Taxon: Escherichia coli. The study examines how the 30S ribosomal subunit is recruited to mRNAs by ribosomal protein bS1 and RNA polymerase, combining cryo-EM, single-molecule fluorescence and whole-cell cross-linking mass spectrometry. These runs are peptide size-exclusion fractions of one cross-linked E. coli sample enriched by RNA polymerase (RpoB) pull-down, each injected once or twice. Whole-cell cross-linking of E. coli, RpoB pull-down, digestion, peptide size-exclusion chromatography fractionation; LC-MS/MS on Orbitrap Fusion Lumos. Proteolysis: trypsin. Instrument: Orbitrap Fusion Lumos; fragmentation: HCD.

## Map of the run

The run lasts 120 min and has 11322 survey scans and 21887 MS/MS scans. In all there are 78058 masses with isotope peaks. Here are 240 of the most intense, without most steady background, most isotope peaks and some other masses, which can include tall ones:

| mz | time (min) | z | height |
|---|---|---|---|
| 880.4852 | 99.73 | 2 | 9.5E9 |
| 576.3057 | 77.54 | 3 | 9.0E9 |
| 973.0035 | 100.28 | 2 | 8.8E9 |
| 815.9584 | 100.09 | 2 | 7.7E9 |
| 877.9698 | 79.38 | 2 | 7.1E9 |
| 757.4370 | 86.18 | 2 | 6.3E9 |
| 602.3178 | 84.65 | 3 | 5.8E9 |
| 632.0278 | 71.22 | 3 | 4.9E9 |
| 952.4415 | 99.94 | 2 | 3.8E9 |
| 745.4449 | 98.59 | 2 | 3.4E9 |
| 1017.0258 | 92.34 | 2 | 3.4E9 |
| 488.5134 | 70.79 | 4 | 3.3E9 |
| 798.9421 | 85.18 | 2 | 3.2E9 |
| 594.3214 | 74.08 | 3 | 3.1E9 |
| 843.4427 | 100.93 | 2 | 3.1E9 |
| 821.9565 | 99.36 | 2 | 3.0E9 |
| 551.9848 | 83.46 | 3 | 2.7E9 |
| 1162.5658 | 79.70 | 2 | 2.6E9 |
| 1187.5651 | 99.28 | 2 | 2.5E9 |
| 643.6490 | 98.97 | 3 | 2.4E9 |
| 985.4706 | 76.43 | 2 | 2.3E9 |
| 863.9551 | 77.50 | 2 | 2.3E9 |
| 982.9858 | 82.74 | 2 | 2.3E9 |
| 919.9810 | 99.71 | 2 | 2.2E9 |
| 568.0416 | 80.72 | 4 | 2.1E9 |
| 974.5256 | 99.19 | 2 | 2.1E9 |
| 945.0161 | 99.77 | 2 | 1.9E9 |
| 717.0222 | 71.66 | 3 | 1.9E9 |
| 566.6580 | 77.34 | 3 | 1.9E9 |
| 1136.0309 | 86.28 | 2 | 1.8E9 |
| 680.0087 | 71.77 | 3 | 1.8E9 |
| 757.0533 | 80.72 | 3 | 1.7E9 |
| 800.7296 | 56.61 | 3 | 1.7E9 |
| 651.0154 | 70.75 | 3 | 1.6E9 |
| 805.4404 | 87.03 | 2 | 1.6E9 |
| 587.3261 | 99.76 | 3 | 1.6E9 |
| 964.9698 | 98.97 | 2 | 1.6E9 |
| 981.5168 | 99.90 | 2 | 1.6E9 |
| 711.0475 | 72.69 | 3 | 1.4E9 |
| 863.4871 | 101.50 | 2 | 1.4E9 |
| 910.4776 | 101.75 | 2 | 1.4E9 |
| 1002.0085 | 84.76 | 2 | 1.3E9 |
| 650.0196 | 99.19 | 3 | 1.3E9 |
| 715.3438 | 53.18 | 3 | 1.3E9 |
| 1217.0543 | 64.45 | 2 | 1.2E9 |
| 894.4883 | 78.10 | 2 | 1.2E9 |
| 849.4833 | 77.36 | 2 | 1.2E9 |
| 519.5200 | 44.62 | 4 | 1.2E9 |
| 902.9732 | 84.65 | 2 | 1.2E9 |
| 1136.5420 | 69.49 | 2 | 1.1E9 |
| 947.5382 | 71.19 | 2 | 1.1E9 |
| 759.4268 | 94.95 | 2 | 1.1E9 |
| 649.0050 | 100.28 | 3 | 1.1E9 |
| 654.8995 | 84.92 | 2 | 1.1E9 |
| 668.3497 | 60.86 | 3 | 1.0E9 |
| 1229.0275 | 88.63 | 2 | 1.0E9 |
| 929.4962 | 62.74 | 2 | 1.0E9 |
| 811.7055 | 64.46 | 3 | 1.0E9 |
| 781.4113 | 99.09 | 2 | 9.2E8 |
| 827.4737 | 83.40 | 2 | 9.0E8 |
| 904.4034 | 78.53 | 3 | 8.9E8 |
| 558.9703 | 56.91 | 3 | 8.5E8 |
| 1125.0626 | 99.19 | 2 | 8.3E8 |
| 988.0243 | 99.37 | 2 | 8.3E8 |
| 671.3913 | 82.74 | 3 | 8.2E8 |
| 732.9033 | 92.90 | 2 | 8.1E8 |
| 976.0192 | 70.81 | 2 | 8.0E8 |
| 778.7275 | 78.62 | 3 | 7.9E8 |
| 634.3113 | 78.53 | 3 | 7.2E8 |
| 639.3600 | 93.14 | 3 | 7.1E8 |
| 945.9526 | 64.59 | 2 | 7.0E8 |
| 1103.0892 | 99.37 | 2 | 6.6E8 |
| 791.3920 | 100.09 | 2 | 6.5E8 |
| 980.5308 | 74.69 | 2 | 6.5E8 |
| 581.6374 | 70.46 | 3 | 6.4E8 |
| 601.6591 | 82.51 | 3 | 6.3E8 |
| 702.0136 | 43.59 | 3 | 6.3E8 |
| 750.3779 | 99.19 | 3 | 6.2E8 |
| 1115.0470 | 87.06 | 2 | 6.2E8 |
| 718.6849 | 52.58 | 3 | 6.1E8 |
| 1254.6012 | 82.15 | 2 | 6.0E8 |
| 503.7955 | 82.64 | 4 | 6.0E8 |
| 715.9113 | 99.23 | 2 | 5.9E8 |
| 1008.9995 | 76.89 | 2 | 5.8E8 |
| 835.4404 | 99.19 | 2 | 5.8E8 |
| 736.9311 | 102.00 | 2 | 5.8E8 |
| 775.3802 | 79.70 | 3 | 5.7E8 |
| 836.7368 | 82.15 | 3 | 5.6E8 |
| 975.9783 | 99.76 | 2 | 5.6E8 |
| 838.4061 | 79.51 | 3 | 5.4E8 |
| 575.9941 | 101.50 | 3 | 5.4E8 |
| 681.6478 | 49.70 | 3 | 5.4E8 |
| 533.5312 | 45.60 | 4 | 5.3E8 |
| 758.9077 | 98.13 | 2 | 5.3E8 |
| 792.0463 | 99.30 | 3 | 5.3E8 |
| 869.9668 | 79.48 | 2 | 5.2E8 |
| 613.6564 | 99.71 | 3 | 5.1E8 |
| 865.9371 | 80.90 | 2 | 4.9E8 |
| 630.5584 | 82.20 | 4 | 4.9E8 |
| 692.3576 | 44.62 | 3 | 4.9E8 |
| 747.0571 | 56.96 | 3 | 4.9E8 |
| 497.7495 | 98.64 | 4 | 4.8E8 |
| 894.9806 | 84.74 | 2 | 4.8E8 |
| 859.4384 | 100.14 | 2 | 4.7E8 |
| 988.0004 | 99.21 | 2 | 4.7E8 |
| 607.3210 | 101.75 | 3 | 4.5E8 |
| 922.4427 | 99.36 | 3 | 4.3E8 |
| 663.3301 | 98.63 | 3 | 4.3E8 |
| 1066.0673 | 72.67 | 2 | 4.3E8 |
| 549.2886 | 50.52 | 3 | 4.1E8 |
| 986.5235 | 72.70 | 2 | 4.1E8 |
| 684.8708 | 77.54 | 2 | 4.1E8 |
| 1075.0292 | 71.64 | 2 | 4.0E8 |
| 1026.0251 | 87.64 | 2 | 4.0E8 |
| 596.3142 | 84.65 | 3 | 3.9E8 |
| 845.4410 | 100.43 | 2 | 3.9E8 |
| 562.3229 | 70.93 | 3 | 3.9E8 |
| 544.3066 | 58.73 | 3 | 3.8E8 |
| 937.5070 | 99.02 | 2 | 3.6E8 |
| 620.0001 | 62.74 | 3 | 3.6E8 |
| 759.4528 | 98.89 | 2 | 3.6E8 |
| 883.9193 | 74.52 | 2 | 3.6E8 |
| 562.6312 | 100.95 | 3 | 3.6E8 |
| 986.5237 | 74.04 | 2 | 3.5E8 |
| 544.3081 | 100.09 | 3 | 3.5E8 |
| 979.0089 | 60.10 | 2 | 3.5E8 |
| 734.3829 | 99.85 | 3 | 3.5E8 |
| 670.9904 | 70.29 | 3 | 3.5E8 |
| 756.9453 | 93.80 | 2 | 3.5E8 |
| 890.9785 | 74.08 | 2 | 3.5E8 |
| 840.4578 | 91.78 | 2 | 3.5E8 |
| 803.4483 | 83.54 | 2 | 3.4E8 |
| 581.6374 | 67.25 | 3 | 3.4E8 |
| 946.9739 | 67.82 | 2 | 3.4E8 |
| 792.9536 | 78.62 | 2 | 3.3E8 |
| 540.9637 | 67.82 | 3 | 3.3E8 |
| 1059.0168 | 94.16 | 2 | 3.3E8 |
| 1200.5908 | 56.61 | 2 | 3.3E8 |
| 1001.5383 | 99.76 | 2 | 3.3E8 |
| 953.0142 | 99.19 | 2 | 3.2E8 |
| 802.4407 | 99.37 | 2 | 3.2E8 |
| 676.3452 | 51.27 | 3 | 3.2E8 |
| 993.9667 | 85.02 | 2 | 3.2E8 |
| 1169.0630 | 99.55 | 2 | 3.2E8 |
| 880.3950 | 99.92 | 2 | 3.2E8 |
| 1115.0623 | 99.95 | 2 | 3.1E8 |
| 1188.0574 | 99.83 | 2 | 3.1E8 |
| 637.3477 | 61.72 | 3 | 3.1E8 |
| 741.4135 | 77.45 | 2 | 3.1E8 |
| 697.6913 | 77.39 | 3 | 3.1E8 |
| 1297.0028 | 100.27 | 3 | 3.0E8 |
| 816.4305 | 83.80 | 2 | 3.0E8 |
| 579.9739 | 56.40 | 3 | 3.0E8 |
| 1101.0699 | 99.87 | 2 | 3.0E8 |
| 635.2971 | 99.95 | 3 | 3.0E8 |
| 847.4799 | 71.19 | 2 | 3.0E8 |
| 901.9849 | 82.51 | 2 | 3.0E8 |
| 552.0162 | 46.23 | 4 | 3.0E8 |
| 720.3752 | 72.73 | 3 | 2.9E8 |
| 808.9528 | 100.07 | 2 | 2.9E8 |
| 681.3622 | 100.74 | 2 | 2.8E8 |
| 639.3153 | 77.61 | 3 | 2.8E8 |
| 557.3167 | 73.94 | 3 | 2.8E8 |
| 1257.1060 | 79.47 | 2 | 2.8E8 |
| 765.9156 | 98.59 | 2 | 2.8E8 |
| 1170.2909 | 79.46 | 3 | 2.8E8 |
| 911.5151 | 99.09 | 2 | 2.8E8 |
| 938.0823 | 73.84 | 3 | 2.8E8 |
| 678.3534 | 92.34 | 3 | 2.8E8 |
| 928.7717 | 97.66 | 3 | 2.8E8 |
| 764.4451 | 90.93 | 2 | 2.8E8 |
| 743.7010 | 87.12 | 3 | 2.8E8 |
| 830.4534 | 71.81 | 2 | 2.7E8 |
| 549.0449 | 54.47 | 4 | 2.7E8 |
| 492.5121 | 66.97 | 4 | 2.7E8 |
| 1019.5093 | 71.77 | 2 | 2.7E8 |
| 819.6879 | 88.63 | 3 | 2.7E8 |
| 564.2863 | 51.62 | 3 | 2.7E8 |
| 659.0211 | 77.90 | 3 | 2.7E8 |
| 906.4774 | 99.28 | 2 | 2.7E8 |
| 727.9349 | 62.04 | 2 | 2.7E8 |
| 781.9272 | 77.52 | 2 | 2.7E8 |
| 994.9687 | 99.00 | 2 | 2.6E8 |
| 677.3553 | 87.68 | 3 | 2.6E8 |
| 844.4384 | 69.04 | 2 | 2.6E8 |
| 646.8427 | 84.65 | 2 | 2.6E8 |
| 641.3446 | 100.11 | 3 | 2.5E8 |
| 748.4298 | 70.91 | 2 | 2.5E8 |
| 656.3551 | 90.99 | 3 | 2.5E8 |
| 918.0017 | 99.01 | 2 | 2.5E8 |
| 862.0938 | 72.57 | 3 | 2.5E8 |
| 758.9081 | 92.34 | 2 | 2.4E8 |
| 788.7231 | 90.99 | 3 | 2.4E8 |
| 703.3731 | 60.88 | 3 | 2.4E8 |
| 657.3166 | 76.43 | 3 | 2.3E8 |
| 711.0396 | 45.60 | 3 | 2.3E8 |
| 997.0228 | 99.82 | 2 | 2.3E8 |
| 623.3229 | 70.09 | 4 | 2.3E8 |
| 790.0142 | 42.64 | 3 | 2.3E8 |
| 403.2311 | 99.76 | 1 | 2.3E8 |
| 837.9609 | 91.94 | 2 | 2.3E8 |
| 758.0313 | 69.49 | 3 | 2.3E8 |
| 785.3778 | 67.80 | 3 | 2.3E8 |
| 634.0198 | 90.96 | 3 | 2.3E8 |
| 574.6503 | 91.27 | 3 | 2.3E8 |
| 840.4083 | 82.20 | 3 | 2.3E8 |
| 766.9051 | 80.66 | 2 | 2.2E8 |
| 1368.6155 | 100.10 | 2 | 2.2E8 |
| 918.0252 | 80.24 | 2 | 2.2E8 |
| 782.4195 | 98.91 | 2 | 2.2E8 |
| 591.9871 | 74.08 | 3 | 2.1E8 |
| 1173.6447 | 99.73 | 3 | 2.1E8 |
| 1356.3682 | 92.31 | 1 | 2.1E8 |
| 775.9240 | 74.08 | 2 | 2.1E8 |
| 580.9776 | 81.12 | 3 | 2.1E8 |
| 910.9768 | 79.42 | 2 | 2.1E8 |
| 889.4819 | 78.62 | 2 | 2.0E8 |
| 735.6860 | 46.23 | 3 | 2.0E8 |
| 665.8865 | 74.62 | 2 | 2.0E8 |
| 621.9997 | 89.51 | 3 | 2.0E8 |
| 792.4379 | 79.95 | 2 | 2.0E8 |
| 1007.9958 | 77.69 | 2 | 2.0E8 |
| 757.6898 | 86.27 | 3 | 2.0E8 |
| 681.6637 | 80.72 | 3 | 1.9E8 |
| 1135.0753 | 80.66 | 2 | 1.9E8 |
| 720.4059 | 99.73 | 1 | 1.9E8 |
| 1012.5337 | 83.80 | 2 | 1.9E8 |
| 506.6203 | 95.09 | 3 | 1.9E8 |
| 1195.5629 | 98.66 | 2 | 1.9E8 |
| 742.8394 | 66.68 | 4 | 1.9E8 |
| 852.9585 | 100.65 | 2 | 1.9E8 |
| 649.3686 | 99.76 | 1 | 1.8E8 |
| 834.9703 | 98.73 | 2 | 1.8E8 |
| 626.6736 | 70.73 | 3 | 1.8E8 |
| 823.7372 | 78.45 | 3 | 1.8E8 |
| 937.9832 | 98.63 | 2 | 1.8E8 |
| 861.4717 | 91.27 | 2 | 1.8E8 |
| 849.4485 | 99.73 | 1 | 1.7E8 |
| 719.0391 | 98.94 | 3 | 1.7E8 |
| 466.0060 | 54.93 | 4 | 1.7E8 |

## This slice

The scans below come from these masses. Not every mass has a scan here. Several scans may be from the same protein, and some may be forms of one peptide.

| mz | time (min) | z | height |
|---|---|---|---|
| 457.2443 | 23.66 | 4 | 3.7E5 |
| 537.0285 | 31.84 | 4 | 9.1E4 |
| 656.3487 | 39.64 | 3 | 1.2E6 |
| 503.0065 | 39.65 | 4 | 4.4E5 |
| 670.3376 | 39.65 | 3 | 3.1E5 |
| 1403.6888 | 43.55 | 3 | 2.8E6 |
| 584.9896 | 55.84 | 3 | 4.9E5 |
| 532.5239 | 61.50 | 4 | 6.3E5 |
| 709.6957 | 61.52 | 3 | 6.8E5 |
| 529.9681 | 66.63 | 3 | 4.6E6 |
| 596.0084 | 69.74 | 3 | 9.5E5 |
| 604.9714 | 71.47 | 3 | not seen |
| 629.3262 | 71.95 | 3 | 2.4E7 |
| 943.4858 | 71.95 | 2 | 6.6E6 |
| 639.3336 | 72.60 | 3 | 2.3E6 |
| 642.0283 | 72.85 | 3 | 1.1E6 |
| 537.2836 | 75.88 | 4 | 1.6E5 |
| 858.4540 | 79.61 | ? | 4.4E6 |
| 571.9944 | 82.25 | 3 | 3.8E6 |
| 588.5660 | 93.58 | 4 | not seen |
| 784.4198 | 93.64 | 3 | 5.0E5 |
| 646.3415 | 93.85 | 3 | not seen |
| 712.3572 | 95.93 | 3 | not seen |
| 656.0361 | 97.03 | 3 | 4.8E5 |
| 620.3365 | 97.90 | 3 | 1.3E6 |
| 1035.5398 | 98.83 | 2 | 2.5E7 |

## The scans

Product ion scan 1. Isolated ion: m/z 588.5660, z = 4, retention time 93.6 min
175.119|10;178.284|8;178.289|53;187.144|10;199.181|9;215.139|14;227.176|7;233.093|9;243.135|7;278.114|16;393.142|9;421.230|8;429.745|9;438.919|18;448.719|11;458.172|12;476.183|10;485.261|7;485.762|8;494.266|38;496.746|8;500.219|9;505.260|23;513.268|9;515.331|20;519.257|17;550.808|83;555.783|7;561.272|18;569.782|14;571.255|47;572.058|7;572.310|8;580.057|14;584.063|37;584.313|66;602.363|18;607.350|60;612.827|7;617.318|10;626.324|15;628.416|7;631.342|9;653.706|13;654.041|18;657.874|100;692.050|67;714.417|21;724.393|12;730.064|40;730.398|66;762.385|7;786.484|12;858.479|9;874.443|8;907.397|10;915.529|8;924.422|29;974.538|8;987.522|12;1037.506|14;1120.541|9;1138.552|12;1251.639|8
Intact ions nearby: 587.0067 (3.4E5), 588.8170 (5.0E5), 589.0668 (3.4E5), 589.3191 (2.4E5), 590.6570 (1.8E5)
Peak identities: y11^2 657.874; y9^2 550.808; y17^3 692.050; y18^3 isotope 730.398; parent-17^4 584.313; y10^2 607.350; y18^3 730.064; y8^2 494.266; parent-18^4 584.063; b7 924.422; y12^2 714.417; y5 602.363; b9-17^2 561.272; y16^3 isotope 654.041; y11^3 438.919; b8^2 519.257; b2 278.114; b10^2 626.324; internal-LT 215.139; b8 1037.506; b9^2 569.782; y16^3 653.706; b9 1138.552; y8 987.522; b10-18^2 617.318; internal-LT-28 187.144; b7-17 907.397; y1 175.119; y7 858.479; b3 393.142; y7^2 429.745; b9-18 1120.541; internal-LL-28 199.181; y8-18^2 isotope 485.762; y7-17^2 421.230; b10 1251.639; internal-LE 243.135; y8-18^2 485.261; internal-LL 227.176
First choice: YNDLRDFLTLLEQQGELKR [0.99]

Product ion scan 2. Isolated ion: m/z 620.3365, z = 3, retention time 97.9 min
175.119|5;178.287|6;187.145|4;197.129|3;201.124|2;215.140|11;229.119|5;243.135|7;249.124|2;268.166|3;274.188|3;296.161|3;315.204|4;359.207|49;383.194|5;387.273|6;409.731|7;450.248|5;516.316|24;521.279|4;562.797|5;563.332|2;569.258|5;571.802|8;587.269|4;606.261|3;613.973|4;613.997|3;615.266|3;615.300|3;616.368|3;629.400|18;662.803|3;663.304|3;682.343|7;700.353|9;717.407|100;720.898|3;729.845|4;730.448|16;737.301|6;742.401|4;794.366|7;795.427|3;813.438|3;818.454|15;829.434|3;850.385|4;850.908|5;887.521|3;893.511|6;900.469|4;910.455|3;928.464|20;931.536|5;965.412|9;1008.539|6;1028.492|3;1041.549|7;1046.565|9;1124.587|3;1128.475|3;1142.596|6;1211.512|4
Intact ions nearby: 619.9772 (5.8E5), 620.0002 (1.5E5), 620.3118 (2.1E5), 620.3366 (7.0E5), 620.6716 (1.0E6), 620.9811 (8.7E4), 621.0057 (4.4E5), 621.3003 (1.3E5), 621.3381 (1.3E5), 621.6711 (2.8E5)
Peak identities: y6 717.407; y6^2 359.207; b9 928.464; y7 818.454; a2 215.140; y9 1046.565; b7 700.353; b2 243.135; b7-18 682.343; b10 1041.549; y7^2 409.731; b11 1142.596; internal-ID 229.119; b6-18 569.258; y1 175.119; y8 931.536; y3 450.248; b4-18 383.194; b6 587.269; a9 900.469; b8-18 795.427; b8 813.438; b3-18 296.161; b11-18 1124.587; b9-18 910.455; y13-18^2 720.898; internal-PGL 268.166; internal-ID-28 201.124; y4 563.332
First choice: ELASGELIDLTPGLFQR [0.99]
Further peaks fit a co-eluting peptide: FTTEEEIDYTIELVR (3+, m/z 619.98): b2 249.124; y2 274.188; y3 387.273; y4 516.316; y5 629.400; y6 730.448; b6 737.301; b7 850.385; y7 893.511; b8 965.412; y8 1008.539; b9 1128.475

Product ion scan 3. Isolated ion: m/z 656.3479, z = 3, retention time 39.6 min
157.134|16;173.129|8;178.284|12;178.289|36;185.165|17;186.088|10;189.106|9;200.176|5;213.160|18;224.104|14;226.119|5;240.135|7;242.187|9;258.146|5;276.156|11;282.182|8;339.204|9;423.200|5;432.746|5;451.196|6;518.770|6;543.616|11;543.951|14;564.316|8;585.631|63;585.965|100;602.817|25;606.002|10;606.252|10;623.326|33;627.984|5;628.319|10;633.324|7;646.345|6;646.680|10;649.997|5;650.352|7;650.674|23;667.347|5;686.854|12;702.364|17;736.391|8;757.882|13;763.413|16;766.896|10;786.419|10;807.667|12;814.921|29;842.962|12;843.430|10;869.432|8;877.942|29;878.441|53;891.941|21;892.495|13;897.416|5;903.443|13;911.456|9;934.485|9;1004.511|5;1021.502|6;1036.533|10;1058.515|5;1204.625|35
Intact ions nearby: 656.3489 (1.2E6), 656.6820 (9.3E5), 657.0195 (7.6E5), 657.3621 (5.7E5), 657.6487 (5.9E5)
Peak identities: y17^3 isotope 585.965; y17^3 585.631; y17^2 isotope 878.441; y11 1204.625; y18^3 623.326; y15^2 814.921; y17^2 877.942; y11^2 602.817; parent-17^3 650.674; b2 213.160; a2 185.165; y13^2 702.364; b8 763.413; internal-S[-18.0106]GP 224.104; y14-17^2 757.882; y2 276.156; y9 1036.533; y16^2 843.430; b4 339.204; y18^2 934.485; b6 564.316; b3 282.182; y6 736.391; y17-17^2 869.432; internal-LS[-18.0106]G 240.135; y9^2 518.770; y2-18 258.146; y7^2 432.746; internal-PAG 226.119
First choice: VLS[-18.0106]GPQAQPAGDKAEFIEK [0.90]

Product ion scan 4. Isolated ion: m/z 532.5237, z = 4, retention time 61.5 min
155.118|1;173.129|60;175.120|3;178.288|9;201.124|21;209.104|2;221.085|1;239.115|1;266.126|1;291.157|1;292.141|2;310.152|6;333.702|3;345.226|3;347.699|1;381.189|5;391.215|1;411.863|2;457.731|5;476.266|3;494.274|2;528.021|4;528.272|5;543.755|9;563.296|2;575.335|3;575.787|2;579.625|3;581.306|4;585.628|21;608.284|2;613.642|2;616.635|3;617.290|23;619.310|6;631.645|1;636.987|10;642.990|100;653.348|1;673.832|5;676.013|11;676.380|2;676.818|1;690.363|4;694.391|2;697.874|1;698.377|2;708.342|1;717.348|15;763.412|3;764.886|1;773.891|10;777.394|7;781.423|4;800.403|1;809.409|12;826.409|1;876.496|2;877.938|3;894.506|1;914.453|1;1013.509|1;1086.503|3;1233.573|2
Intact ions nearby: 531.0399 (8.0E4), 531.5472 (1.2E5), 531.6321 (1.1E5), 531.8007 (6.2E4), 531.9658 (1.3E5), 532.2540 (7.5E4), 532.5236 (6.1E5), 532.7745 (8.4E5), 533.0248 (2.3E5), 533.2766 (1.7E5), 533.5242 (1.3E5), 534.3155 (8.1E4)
Peak identities: y18^3 642.990; a2 173.129; y11^2 617.290; y16^3 585.628; b2 201.124; y13^2 717.348; y15^2 809.409; y19^3 676.013; y14^2 773.891; y10^2 543.755; y7 777.394; internal-ATH 310.152; y17^3 619.310; y8^2 457.731; internal-ATHA 381.189; parent-17^4 528.272; y12^2 673.832; parent-18^4 528.021; y6 690.363; b8 781.423; b6 581.306; y5 575.335; y4 476.266; b8-18 763.412; y3 345.226; y1 175.120; y10 1086.503; y16^2 877.938; y11^3 411.863; b7 694.391; y11 1233.573; internal-ATH-18 292.141; b7-18 676.380; b6-18 563.296; internal-HA 209.104; b9-18 876.496; y11-18^2 608.284; y8 914.453; b6^2 291.157; y13-18^2 708.342; y15-18^2 800.403; internal-TH 239.115; y19^2 1013.509; b8^2 391.215; b16^2 826.409; y14-18^2 764.886; b7^2 347.699; b9 894.506
First choice: TVATHALSIFGDHSDVMAVR [0.99]

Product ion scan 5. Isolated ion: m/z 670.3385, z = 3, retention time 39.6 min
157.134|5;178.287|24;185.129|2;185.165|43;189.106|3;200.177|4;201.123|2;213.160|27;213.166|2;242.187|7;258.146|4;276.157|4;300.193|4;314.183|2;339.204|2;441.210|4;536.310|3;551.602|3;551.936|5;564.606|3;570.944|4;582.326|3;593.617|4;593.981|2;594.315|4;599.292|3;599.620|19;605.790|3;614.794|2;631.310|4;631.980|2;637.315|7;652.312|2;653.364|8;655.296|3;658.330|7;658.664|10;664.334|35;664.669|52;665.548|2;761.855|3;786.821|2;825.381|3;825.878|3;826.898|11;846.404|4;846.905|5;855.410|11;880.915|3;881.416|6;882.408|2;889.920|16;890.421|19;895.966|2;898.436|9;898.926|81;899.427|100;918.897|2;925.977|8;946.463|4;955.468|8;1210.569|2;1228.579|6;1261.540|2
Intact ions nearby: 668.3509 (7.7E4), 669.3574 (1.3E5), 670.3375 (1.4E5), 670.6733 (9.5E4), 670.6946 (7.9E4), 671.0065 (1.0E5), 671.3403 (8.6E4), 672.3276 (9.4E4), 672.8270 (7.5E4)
Against scan 3, the neutral mass is about 41.97 Da heavier. Recurring here: that scan's b2 and y2. Shifted by that mass, divided by the ion's charge: that scan's y17^2 to 898.926, y17^3 to 599.620, y18^2 to 955.468, y18^3 to 637.315.
Peak identities: y17^2 isotope 899.427; y17^2 898.926; parent-17^3 664.669; a2 185.165; parent-18^3 664.334; b2 213.160; y17^3 599.620; y17-17^2 890.421; y17-18^2 889.920; y15^2 826.898; y16^2 855.410; b7 653.364; y18^2 955.468; y18^3 637.315; y11 1228.579; y16-18^2 isotope 846.905; y2 276.157; b3 300.193; y18-18^2 946.463; y16-18^2 846.404; y2-18 258.146; b6 582.326; y4 536.310; y11-18^2 605.790; y11^2 614.794; y11-18 1210.569; b4-18 339.204; internal-LS 201.123
First choice: VLSGPQAQPAGDKAEFIEK + an aluminium ion in place of three protons (+23.958 Da) (site open) [0.90]

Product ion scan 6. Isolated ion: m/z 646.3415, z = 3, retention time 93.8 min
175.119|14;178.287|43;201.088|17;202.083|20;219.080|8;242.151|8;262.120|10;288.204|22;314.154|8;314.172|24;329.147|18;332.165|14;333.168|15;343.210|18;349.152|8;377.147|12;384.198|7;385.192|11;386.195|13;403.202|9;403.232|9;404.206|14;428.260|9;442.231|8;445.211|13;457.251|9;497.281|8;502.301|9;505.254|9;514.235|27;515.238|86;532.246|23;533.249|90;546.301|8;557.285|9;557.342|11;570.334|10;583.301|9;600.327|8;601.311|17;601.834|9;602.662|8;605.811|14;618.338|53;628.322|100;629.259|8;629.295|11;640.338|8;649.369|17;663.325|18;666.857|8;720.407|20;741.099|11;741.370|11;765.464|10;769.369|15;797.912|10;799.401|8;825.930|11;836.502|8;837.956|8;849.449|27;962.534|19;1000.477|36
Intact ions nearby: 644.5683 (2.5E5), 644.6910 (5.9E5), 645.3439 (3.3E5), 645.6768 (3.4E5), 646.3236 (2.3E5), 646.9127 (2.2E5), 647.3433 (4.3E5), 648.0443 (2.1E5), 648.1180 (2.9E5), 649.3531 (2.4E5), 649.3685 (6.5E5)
Peak identities: y9 1000.477; y12^2 663.325; y11^2 605.811; y4 629.295; y14^2 741.370; y15^2 797.912; y10^2 557.285; parent-18^3 640.338; y6 799.401; b3 242.151
First choice: AGLTLGVDPLGGSGIEYW[+3.9949]K [0.35] or something else [0.65]

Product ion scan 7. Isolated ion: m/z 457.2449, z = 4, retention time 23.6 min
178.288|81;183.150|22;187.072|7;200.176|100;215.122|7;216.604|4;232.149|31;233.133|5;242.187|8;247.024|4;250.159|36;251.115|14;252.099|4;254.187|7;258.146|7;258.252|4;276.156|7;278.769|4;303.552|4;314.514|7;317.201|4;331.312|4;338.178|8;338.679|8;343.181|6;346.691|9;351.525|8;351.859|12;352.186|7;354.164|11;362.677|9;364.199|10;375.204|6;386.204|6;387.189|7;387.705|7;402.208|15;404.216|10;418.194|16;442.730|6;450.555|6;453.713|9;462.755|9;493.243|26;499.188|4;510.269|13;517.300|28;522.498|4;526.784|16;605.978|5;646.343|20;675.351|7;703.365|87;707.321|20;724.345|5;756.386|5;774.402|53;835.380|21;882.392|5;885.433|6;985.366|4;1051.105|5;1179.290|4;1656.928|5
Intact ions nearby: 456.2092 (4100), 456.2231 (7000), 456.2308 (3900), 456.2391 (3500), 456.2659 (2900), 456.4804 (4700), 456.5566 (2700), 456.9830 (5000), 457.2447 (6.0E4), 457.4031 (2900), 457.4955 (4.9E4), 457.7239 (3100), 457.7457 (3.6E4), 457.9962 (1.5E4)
Peak identities: y5 703.365; y6 774.402; y8-17^2 493.243; y3-17^2 215.122; y6^2 387.705; y5^2 352.186; y5-18^2 343.181; y6-18 756.386
First choice: RLNSQQPEVAEQLWK [0.60] or something else [0.40]

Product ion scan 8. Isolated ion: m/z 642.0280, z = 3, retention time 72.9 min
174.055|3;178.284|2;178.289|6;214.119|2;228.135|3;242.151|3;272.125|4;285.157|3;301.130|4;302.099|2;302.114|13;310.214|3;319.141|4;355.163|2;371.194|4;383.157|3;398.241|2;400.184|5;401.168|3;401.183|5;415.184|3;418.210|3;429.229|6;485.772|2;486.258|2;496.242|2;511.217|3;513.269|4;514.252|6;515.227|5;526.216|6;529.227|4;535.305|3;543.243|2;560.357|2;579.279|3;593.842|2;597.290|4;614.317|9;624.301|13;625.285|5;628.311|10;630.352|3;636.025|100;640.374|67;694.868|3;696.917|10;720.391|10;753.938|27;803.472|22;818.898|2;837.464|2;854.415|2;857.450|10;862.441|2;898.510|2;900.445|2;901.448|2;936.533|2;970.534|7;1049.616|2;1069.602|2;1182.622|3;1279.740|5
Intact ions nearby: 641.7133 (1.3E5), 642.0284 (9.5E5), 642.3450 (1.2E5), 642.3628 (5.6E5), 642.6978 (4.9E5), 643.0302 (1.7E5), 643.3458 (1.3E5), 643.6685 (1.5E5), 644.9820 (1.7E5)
Peak identities: parent-18^3 636.025; y13^2 640.374; y15^2 753.938; y16^2 803.472; b2-17 302.114; b5-17 628.311; y8 720.391; y14^2 696.917; y9 857.450; y10 970.534; y9^2 429.229; b4-17 515.227; y13 1279.740; b3-17 401.183; b2-18 301.130; b2 319.141; b3 418.210; y11^2 535.305; internal-NL 228.135; internal-PLV 310.214; internal-VN 214.119; b8-18 936.533; y11 1069.602; y10^2 485.772; b9-18 1049.616; internal-PLVLH 560.357; b10-18^2 593.842; b7-18 837.464; y17^2 898.510
First choice: QW[+3.9949]VNLPLVLHGASGLSTK [0.90]

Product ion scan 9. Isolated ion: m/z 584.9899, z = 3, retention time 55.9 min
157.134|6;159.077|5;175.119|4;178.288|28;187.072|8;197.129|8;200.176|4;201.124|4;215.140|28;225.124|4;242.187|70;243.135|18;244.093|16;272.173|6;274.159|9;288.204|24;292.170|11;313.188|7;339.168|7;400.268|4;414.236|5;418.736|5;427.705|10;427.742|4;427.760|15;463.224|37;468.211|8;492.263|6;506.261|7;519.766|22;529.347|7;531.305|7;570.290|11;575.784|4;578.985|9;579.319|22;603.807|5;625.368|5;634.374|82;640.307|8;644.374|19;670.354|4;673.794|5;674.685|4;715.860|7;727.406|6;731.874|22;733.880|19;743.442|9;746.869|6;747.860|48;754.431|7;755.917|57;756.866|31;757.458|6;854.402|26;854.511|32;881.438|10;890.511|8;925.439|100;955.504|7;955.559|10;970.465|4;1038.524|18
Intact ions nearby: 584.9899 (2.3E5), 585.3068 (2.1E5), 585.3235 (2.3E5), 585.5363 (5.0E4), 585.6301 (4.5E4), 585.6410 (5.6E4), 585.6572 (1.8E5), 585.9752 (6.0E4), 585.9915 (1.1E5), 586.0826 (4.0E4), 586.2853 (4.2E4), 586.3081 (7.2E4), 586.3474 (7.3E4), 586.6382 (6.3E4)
Peak identities: y11^2 634.374; y14^2 755.917; y7 854.511; a2 215.140; y2 288.204; parent-17^3 579.319; y5 644.374; b2 243.135; internal-GGE 244.093; y7^2 427.760; b9-18 881.438; y8 955.559; parent-18^3 578.985; b5-18 468.211; internal-PSK 313.188; y4 529.347; b4-18 339.168; y6 757.458; y13^2 727.406; b12-18^2 603.807; y11-18^2 625.368; internal-PSKT 414.236; y1 175.119; b2-18 225.124
First choice: EIGGEPSKTPLDLQLR [0.99]

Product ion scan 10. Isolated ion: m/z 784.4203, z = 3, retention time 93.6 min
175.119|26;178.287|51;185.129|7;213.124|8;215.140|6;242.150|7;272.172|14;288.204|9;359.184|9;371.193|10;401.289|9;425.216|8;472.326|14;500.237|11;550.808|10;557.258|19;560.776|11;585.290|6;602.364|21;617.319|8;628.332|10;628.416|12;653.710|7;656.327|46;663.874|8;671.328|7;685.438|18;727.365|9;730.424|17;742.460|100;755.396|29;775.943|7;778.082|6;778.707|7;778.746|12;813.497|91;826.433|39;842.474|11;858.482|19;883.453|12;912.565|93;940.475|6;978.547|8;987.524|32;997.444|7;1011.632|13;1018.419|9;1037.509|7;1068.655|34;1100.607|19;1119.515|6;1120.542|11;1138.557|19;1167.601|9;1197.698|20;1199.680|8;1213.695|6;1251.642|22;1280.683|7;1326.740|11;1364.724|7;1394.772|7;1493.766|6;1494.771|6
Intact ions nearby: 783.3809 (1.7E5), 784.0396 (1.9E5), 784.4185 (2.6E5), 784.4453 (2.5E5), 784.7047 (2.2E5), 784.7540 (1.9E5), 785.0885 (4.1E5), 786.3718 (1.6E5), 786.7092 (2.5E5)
The same neutral mass as scan 1, at another charge and at about the same time. The peaks in common include scan 1's b9, b10, y1, y5, y7, y8, y9^2 and y16^3.
Peak identities: y8 987.524; y1 175.119; b10 1251.642; y5 602.364; y7 858.482; y9 1100.607; b9 1138.557; y6 730.424; parent-17^3 778.746; b9-18^2 560.776; b9-18 1120.542; internal-LEQ 371.193; y9^2 550.808; b10-18^2 617.319; b11 1364.724; b8 1037.509; y16^3 653.710; b12 isotope 1494.771; b12 1493.766; y10 1213.695
First choice: YNDLRDFLTLLEQQGELKR [0.90]

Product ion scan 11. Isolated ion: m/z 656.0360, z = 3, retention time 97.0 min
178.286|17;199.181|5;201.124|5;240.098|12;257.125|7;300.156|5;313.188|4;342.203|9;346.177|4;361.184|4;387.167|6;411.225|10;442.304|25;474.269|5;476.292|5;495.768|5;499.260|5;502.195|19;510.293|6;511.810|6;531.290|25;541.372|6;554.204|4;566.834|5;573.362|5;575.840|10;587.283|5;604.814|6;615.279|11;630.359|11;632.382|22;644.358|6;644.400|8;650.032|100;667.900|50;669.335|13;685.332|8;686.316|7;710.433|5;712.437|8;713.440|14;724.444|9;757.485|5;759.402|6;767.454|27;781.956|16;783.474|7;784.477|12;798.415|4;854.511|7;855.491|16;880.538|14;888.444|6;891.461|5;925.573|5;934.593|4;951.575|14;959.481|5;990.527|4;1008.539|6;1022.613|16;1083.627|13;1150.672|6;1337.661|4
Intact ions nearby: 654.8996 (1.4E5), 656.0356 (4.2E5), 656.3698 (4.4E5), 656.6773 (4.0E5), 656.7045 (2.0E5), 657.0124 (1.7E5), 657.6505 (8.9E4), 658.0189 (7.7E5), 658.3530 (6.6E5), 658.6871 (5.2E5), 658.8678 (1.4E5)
Peak identities: parent-18^3 650.032; y13^2 667.900; y7 767.454; y12^2 632.382; b4-17 502.195; y10 1022.613; y15^2 781.956; y16^2 855.491; y8 880.538; y9 951.575; b2-17 240.098; b5-17 615.279; y11^2 575.840; y14^2 724.444; b6-18 685.332; b2 257.125; b6-17 686.316; y10^2 511.810; y11 1150.672; b3-17 387.167; y6 710.433; y11-18^2 566.834; y9^2 476.292; internal-DIA 300.156; internal-AIQ 313.188; b7-18 798.415
First choice: QQFDIAIQAAIGTHIIAR [0.99]

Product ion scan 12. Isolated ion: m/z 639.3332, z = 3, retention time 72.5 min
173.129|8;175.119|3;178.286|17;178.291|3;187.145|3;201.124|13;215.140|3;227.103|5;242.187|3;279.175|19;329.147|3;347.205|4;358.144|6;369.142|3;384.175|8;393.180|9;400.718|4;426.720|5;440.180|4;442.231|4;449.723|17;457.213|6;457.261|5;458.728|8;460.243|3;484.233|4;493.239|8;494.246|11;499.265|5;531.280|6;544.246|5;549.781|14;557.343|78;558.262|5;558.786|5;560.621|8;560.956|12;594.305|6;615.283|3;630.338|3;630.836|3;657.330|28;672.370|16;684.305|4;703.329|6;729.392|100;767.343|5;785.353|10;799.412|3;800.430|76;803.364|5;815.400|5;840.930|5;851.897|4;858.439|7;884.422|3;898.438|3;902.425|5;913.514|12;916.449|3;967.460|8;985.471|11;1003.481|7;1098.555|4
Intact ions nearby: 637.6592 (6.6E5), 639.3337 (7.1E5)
Peak identities: y7 729.392; y5 557.343; y8 800.430; b6 657.330; y5^2 279.175; y6 672.370; b2 201.124; y9 913.514; b10-18 985.471; a2 173.129; y17^2 858.439; b10 1003.481; internal-PEMV 457.213; internal-PEM 358.144; internal-PE 227.103; b9 902.425; y9^2 457.261; b5 558.262; b8 815.400; internal-PEMVS 544.246; y3 347.205; y8^2 400.718; b11-18 1098.555; y13^2 isotope 630.836; b9-18 884.422; internal-TL 215.140; internal-TL-28 187.145; y13^2 630.338; y1 175.119; internal-PEMVSA 615.283
First choice: LSPEMVSASTLAGDPITAR [0.99]

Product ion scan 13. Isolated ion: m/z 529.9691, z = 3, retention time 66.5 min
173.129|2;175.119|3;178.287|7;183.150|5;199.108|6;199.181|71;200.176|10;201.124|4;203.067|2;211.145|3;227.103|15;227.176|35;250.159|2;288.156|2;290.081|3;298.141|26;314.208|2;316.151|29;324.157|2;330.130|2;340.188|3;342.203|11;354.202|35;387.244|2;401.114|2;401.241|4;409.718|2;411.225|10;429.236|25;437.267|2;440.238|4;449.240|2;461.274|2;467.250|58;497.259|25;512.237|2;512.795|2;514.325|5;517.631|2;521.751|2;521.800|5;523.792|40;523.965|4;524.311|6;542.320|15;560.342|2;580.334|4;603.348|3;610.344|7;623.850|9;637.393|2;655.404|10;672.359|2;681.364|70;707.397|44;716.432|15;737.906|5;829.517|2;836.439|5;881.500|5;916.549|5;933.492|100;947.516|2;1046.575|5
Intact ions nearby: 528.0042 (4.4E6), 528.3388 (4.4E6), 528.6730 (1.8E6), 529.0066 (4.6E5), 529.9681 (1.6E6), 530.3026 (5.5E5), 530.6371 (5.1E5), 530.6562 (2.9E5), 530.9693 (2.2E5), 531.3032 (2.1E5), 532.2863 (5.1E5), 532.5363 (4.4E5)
Peak identities: y9 933.492; a2 199.181; y13^2 681.364; y9^2 467.250; y7 707.397; y10^2 523.792; b2 227.176; y7^2 354.202; internal-IDS 316.151; internal-IDS-18 298.141; b4 429.236; y5 497.259; internal-PE 227.103; b5 542.320; b3 342.203; b4-18 411.225; b6 655.404; y12^2 623.850; y6 610.344; internal-PE-28 199.108; b5-18 524.311; y14^2 737.906; y10 1046.575; a5 514.325; b8 881.500; internal-IP-28 183.150; y8 836.439; parent-18^3 523.965; y4 440.238; internal-SI 201.124; a4 401.241; y11^2 580.334; internal-IP 211.145; y1 175.119; internal-IPE 340.188; a3 314.208; y13-18^2 672.359; b6-18 637.393; y8-18^2 409.718; internal-DS 203.067; internal-SI-28 173.129; internal-PEP 324.157
First choice: LIDSIIPEPLGGAHR [0.99]

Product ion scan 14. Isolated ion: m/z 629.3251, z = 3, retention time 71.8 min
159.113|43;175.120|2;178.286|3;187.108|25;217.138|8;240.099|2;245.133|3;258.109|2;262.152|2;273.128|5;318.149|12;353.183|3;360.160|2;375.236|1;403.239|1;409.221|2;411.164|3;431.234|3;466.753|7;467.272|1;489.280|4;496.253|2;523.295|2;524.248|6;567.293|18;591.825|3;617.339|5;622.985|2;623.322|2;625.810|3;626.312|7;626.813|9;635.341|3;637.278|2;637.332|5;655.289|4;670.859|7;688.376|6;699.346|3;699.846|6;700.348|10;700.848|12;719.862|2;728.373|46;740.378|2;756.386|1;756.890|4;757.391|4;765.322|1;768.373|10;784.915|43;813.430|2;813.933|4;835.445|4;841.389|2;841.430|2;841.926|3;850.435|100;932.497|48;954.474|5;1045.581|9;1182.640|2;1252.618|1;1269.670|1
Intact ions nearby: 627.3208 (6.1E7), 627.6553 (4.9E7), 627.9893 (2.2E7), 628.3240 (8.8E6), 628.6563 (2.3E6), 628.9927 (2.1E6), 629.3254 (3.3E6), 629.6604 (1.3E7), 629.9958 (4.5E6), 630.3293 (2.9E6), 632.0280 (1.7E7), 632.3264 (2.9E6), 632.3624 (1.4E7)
Peak identities: y15^2 850.435; y8 932.497; y13^2 728.373; a2 159.113; y14^2 784.915; b2 187.108; y15^3 567.293; b3 318.149; b12-18^2 isotope 626.813; y9 1045.581; internal-MI-28 217.138; b12-18^2 626.312; y8^2 466.753; y12^2 670.859; y6 688.376; b9 954.474; y5 617.339; y7 835.445; y4 489.280; y10^2 591.825; y11^2 635.341; b4 431.234; internal-DASH 411.164; internal-MI 245.133; y15-17^2 841.926; b13^2 699.346; y10 1182.640; parent-18^3 623.322; y13-17^2 719.862; y9^2 523.295; y7-18^2 409.221; y2 262.152; internal-MID 360.160; y1 175.120; b8 841.389; y15-18^2 841.430; y3 375.236; y11 1269.670; a4 403.239
First choice: SVMIDASHLPFAQNISR [0.99]

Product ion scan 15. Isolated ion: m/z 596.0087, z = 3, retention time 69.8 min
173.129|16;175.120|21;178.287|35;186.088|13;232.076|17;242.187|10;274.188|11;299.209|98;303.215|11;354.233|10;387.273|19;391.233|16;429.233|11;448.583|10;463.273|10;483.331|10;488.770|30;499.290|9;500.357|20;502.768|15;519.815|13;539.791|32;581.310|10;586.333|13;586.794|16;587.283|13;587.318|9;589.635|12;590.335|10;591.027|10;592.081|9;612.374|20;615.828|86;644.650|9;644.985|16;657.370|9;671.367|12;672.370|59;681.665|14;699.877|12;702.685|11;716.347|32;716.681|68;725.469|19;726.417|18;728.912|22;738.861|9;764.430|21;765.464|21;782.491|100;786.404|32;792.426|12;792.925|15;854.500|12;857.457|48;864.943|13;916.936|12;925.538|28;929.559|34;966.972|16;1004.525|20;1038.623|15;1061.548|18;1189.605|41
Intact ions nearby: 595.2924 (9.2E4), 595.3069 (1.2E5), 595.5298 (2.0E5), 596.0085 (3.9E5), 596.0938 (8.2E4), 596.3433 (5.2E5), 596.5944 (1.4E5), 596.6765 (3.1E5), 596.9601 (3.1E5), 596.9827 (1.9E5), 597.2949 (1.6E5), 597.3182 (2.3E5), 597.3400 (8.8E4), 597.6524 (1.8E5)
Peak identities: y7 782.491; y5^2 299.209; b7 857.457; b10 1189.605; y8 929.559; y1 175.120; y7-17 765.464; y4 500.357; b5 612.374; b8 1004.525; y3 387.273; y6 725.469; b9 1061.548; b6 726.417; b10-17^2 586.794; b8^2 502.768; internal-GQ 186.088; b7^2 429.233; y2 274.188; b2 242.187; parent-17^3 590.335; b4 483.331; internal-KQLE 499.290
First choice: IKQLENMFGQPLLVR [0.99]

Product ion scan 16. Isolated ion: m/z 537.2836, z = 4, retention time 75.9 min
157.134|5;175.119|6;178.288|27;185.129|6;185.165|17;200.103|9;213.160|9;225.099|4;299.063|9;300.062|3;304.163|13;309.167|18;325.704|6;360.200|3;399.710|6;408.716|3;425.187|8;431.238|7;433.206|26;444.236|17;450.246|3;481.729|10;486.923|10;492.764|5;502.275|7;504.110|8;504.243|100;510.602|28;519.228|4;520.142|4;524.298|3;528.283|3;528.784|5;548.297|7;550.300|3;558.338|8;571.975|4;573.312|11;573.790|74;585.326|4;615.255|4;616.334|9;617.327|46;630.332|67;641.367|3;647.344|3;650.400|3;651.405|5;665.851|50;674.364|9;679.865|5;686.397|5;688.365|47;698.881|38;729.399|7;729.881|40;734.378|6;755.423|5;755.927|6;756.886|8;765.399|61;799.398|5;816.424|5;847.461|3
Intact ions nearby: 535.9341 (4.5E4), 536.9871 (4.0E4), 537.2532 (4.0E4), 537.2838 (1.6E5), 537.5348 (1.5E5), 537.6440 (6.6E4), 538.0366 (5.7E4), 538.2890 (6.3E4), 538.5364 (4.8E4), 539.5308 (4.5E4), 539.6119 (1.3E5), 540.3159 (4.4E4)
Peak identities: y4 504.243; b10^2 573.790; b11^2 630.332; b14^2 765.399; b12^2 665.851; y6 688.365; y5 617.327; b13^2 729.881; b14^3 510.602; y3 433.206; y5^2 309.167; y8^2 444.236; y2 304.163; b13^3 486.923; b8^2 481.729; internal-AQ 200.103; b14-17^2 756.886; b7^2 425.187; b15^3 548.297; y7-18^2 399.710; internal-LA 185.129; y1 175.119; y7 816.424; y7-17 799.398; internal-LA-28 157.134; b16^3 571.975; b2 225.099; b5 615.255; y7^2 408.716
First choice: HSFNEPHILAIAQAIAEER [0.99]

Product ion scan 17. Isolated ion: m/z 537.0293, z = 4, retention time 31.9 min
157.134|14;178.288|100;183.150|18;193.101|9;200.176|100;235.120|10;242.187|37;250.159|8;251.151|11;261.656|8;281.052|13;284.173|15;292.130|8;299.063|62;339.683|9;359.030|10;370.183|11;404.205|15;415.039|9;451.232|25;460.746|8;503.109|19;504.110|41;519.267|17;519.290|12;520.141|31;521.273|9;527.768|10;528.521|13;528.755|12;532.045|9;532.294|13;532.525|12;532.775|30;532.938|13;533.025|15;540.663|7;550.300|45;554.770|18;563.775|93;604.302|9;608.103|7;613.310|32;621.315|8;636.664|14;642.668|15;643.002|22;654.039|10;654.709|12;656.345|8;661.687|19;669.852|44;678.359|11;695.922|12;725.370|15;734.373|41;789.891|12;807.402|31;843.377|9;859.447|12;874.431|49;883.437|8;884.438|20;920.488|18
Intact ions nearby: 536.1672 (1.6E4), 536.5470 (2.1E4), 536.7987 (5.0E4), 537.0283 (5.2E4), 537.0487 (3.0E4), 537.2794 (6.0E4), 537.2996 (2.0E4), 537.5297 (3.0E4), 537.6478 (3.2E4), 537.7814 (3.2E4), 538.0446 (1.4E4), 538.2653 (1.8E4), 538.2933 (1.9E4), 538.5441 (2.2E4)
Peak identities: y9^2 563.775; b5 550.300; y11^2 669.852; y12^2 734.373; y10^2 613.310; b7 807.402; parent-17^4 532.775; b4 451.232; y9-18^2 554.770; b8 920.488; parent-17^4 isotope 533.025; y2 284.173; y12-18^2 725.370; b7^2 404.205; b5-18 532.294; y13-17^2 789.891; parent-18^4 532.525; b6 678.359; b2 251.151; internal-PH 235.120; y10-18^2 604.302; b6^2 339.683; b8^2 460.746; b16^3 621.315
First choice: LHEAVQEIVPHLNEHDHK [0.99]

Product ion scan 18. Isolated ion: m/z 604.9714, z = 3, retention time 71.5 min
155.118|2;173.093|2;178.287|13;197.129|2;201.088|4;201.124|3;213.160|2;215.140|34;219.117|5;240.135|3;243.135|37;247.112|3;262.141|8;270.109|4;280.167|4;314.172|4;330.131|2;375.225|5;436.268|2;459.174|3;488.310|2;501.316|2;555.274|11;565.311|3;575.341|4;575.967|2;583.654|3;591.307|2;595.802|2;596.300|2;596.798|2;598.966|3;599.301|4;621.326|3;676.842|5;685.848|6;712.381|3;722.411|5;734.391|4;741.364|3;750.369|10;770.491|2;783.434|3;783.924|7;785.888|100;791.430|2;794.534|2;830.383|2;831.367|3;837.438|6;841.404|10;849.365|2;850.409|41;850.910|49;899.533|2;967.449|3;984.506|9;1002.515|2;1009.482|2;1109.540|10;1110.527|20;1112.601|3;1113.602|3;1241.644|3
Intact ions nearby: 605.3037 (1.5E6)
Peak identities: y13^2 785.888; y14^2 isotope 850.910; y14^2 850.409; b2 243.135; a2 215.140; y12^2 750.369; y14-18^2 841.404; y8 984.506; y2 262.141; y11^2 685.848; y7 837.438; y3 375.225; y6 722.411; y11-18^2 676.842; parent-18^3 isotope 599.301; internal-EA 201.088; b3 314.172; y5 575.341; y9 isotope 1113.602; y9 1112.601; internal-EAEE 459.174; parent-18^3 598.966; y12-18^2 741.364; y10 1241.644; internal-SI 201.124; y10^2 621.326; internal-EAE 330.131; y4 488.310; internal-EA-28 173.093
First choice: IEAEEEKFDFSILDK [0.99]

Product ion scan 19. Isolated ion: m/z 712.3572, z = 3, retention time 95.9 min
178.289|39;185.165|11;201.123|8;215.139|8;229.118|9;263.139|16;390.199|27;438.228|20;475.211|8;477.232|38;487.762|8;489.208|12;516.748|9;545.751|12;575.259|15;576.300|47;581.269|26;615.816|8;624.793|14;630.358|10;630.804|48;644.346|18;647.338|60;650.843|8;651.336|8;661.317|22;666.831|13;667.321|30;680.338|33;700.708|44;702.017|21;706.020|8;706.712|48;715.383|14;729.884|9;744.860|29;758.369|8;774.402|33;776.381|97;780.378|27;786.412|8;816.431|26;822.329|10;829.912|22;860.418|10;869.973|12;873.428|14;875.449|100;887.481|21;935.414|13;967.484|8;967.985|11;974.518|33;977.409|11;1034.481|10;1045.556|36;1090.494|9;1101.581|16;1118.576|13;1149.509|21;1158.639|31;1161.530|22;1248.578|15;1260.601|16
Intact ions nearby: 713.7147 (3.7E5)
Peak identities: none
First choice: unassigned

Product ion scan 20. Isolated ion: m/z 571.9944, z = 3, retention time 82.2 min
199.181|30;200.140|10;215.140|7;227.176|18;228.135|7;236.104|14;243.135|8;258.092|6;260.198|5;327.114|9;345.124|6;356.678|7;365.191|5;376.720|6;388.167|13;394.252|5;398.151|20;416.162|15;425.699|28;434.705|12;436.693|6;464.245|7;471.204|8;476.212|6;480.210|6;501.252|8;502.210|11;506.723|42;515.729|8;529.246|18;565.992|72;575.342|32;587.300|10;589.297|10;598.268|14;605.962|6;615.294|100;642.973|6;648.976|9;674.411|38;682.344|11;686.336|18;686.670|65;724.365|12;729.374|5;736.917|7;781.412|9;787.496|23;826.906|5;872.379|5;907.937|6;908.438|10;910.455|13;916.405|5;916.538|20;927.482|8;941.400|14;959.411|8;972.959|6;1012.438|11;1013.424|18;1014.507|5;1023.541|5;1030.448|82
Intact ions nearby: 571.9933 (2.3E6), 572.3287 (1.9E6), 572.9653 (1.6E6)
Peak identities: parent-18^3 565.992; y6 674.411; y5 575.342; y7 787.496; y8 916.538; b8-17 910.455; b6-17 682.344; b7-17 781.412; b8 927.482; b8^2 464.245; y13^2 736.917; b9-17 1023.541; y7^2 394.252; y2 260.198
First choice: QIEKEAVEIVSEVLK [0.90]

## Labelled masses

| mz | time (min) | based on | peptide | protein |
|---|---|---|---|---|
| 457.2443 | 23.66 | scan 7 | RLNSQQPEVAEQLWK (uncertain) | ydbK, if the peptide is right |
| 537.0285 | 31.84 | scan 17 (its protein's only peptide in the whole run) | LHEAVQEIVPHLNEHDHK | ydhS (rests on one peptide) |
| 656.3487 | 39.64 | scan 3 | VLS[-18.0106]GPQAQPAGDKAEFIEK | gnd |
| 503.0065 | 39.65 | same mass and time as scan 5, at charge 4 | VLSGPQAQPAGDKAEFIEK plus an aluminium ion in place of three protons (+23.958 Da), site not determined | gnd |
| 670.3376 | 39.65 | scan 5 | VLSGPQAQPAGDKAEFIEK and an aluminium ion in place of three protons (+23.958 Da), position not fixed by the fragments | gnd |
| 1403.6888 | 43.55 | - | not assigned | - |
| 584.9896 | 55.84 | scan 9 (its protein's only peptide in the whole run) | EIGGEPSKTPLDLQLR | epmB (rests on one peptide) |
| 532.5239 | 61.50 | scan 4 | TVATHALSIFGDHSDVMAVR | ydbK |
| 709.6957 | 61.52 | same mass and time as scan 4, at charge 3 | TVATHALSIFGDHSDVMAVR | ydbK |
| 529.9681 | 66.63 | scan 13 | LIDSIIPEPLGGAHR | accA |
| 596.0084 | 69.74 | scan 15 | IKQLENMFGQPLLVR | argP |
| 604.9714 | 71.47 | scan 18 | IEAEEEKFDFSILDK | thiI |
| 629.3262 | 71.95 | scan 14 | SVMIDASHLPFAQNISR | gatY |
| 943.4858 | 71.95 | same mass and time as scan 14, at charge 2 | SVMIDASHLPFAQNISR | gatY |
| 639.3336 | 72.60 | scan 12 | LSPEMVSASTLAGDPITAR | pgm |
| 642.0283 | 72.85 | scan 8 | QW[+3.9949]VNLPLVLHGASGLSTK | gatY |
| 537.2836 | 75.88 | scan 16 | HSFNEPHILAIAQAIAEER | pgm |
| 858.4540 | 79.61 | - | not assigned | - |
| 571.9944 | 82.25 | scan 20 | QIEKEAVEIVSEVLK | pgm |
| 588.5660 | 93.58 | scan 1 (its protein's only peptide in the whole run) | YNDLRDFLTLLEQQGELKR | ubiD (rests on one peptide) |
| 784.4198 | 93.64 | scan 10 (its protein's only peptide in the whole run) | YNDLRDFLTLLEQQGELKR | ubiD (rests on one peptide) |
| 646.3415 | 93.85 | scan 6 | AGLTLGVDPLGGSGIEYW[+3.9949]K (only a guess) | pgm, if the peptide is right |
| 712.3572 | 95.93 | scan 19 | not assigned | - |
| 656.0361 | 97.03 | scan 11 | QQFDIAIQAAIGTHIIAR | lepA |
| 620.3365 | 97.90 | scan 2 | ELASGELIDLTPGLFQR | argP |
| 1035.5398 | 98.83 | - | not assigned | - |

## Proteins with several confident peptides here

- Scans 2 and 15: 2 peptides of HTH-type transcriptional regulator ArgP (argP, P0A8S3). These scans cover residues 39-53 and 248-264 of its 297 residues.
- Scans 8 and 14: 2 peptides of D-tagatose-1,6-bisphosphate aldolase subunit GatY (gatY, P0C8J6). These scans cover residues 100-116 and 199-216 of its 284 residues.
- Scans 12, 16 and 20: 3 peptides of Phosphoglucomutase (pgm, P36938). These scans cover residues 54-72, 463-481 and 530-544 of its 546 residues. Scan 6 may belong here too.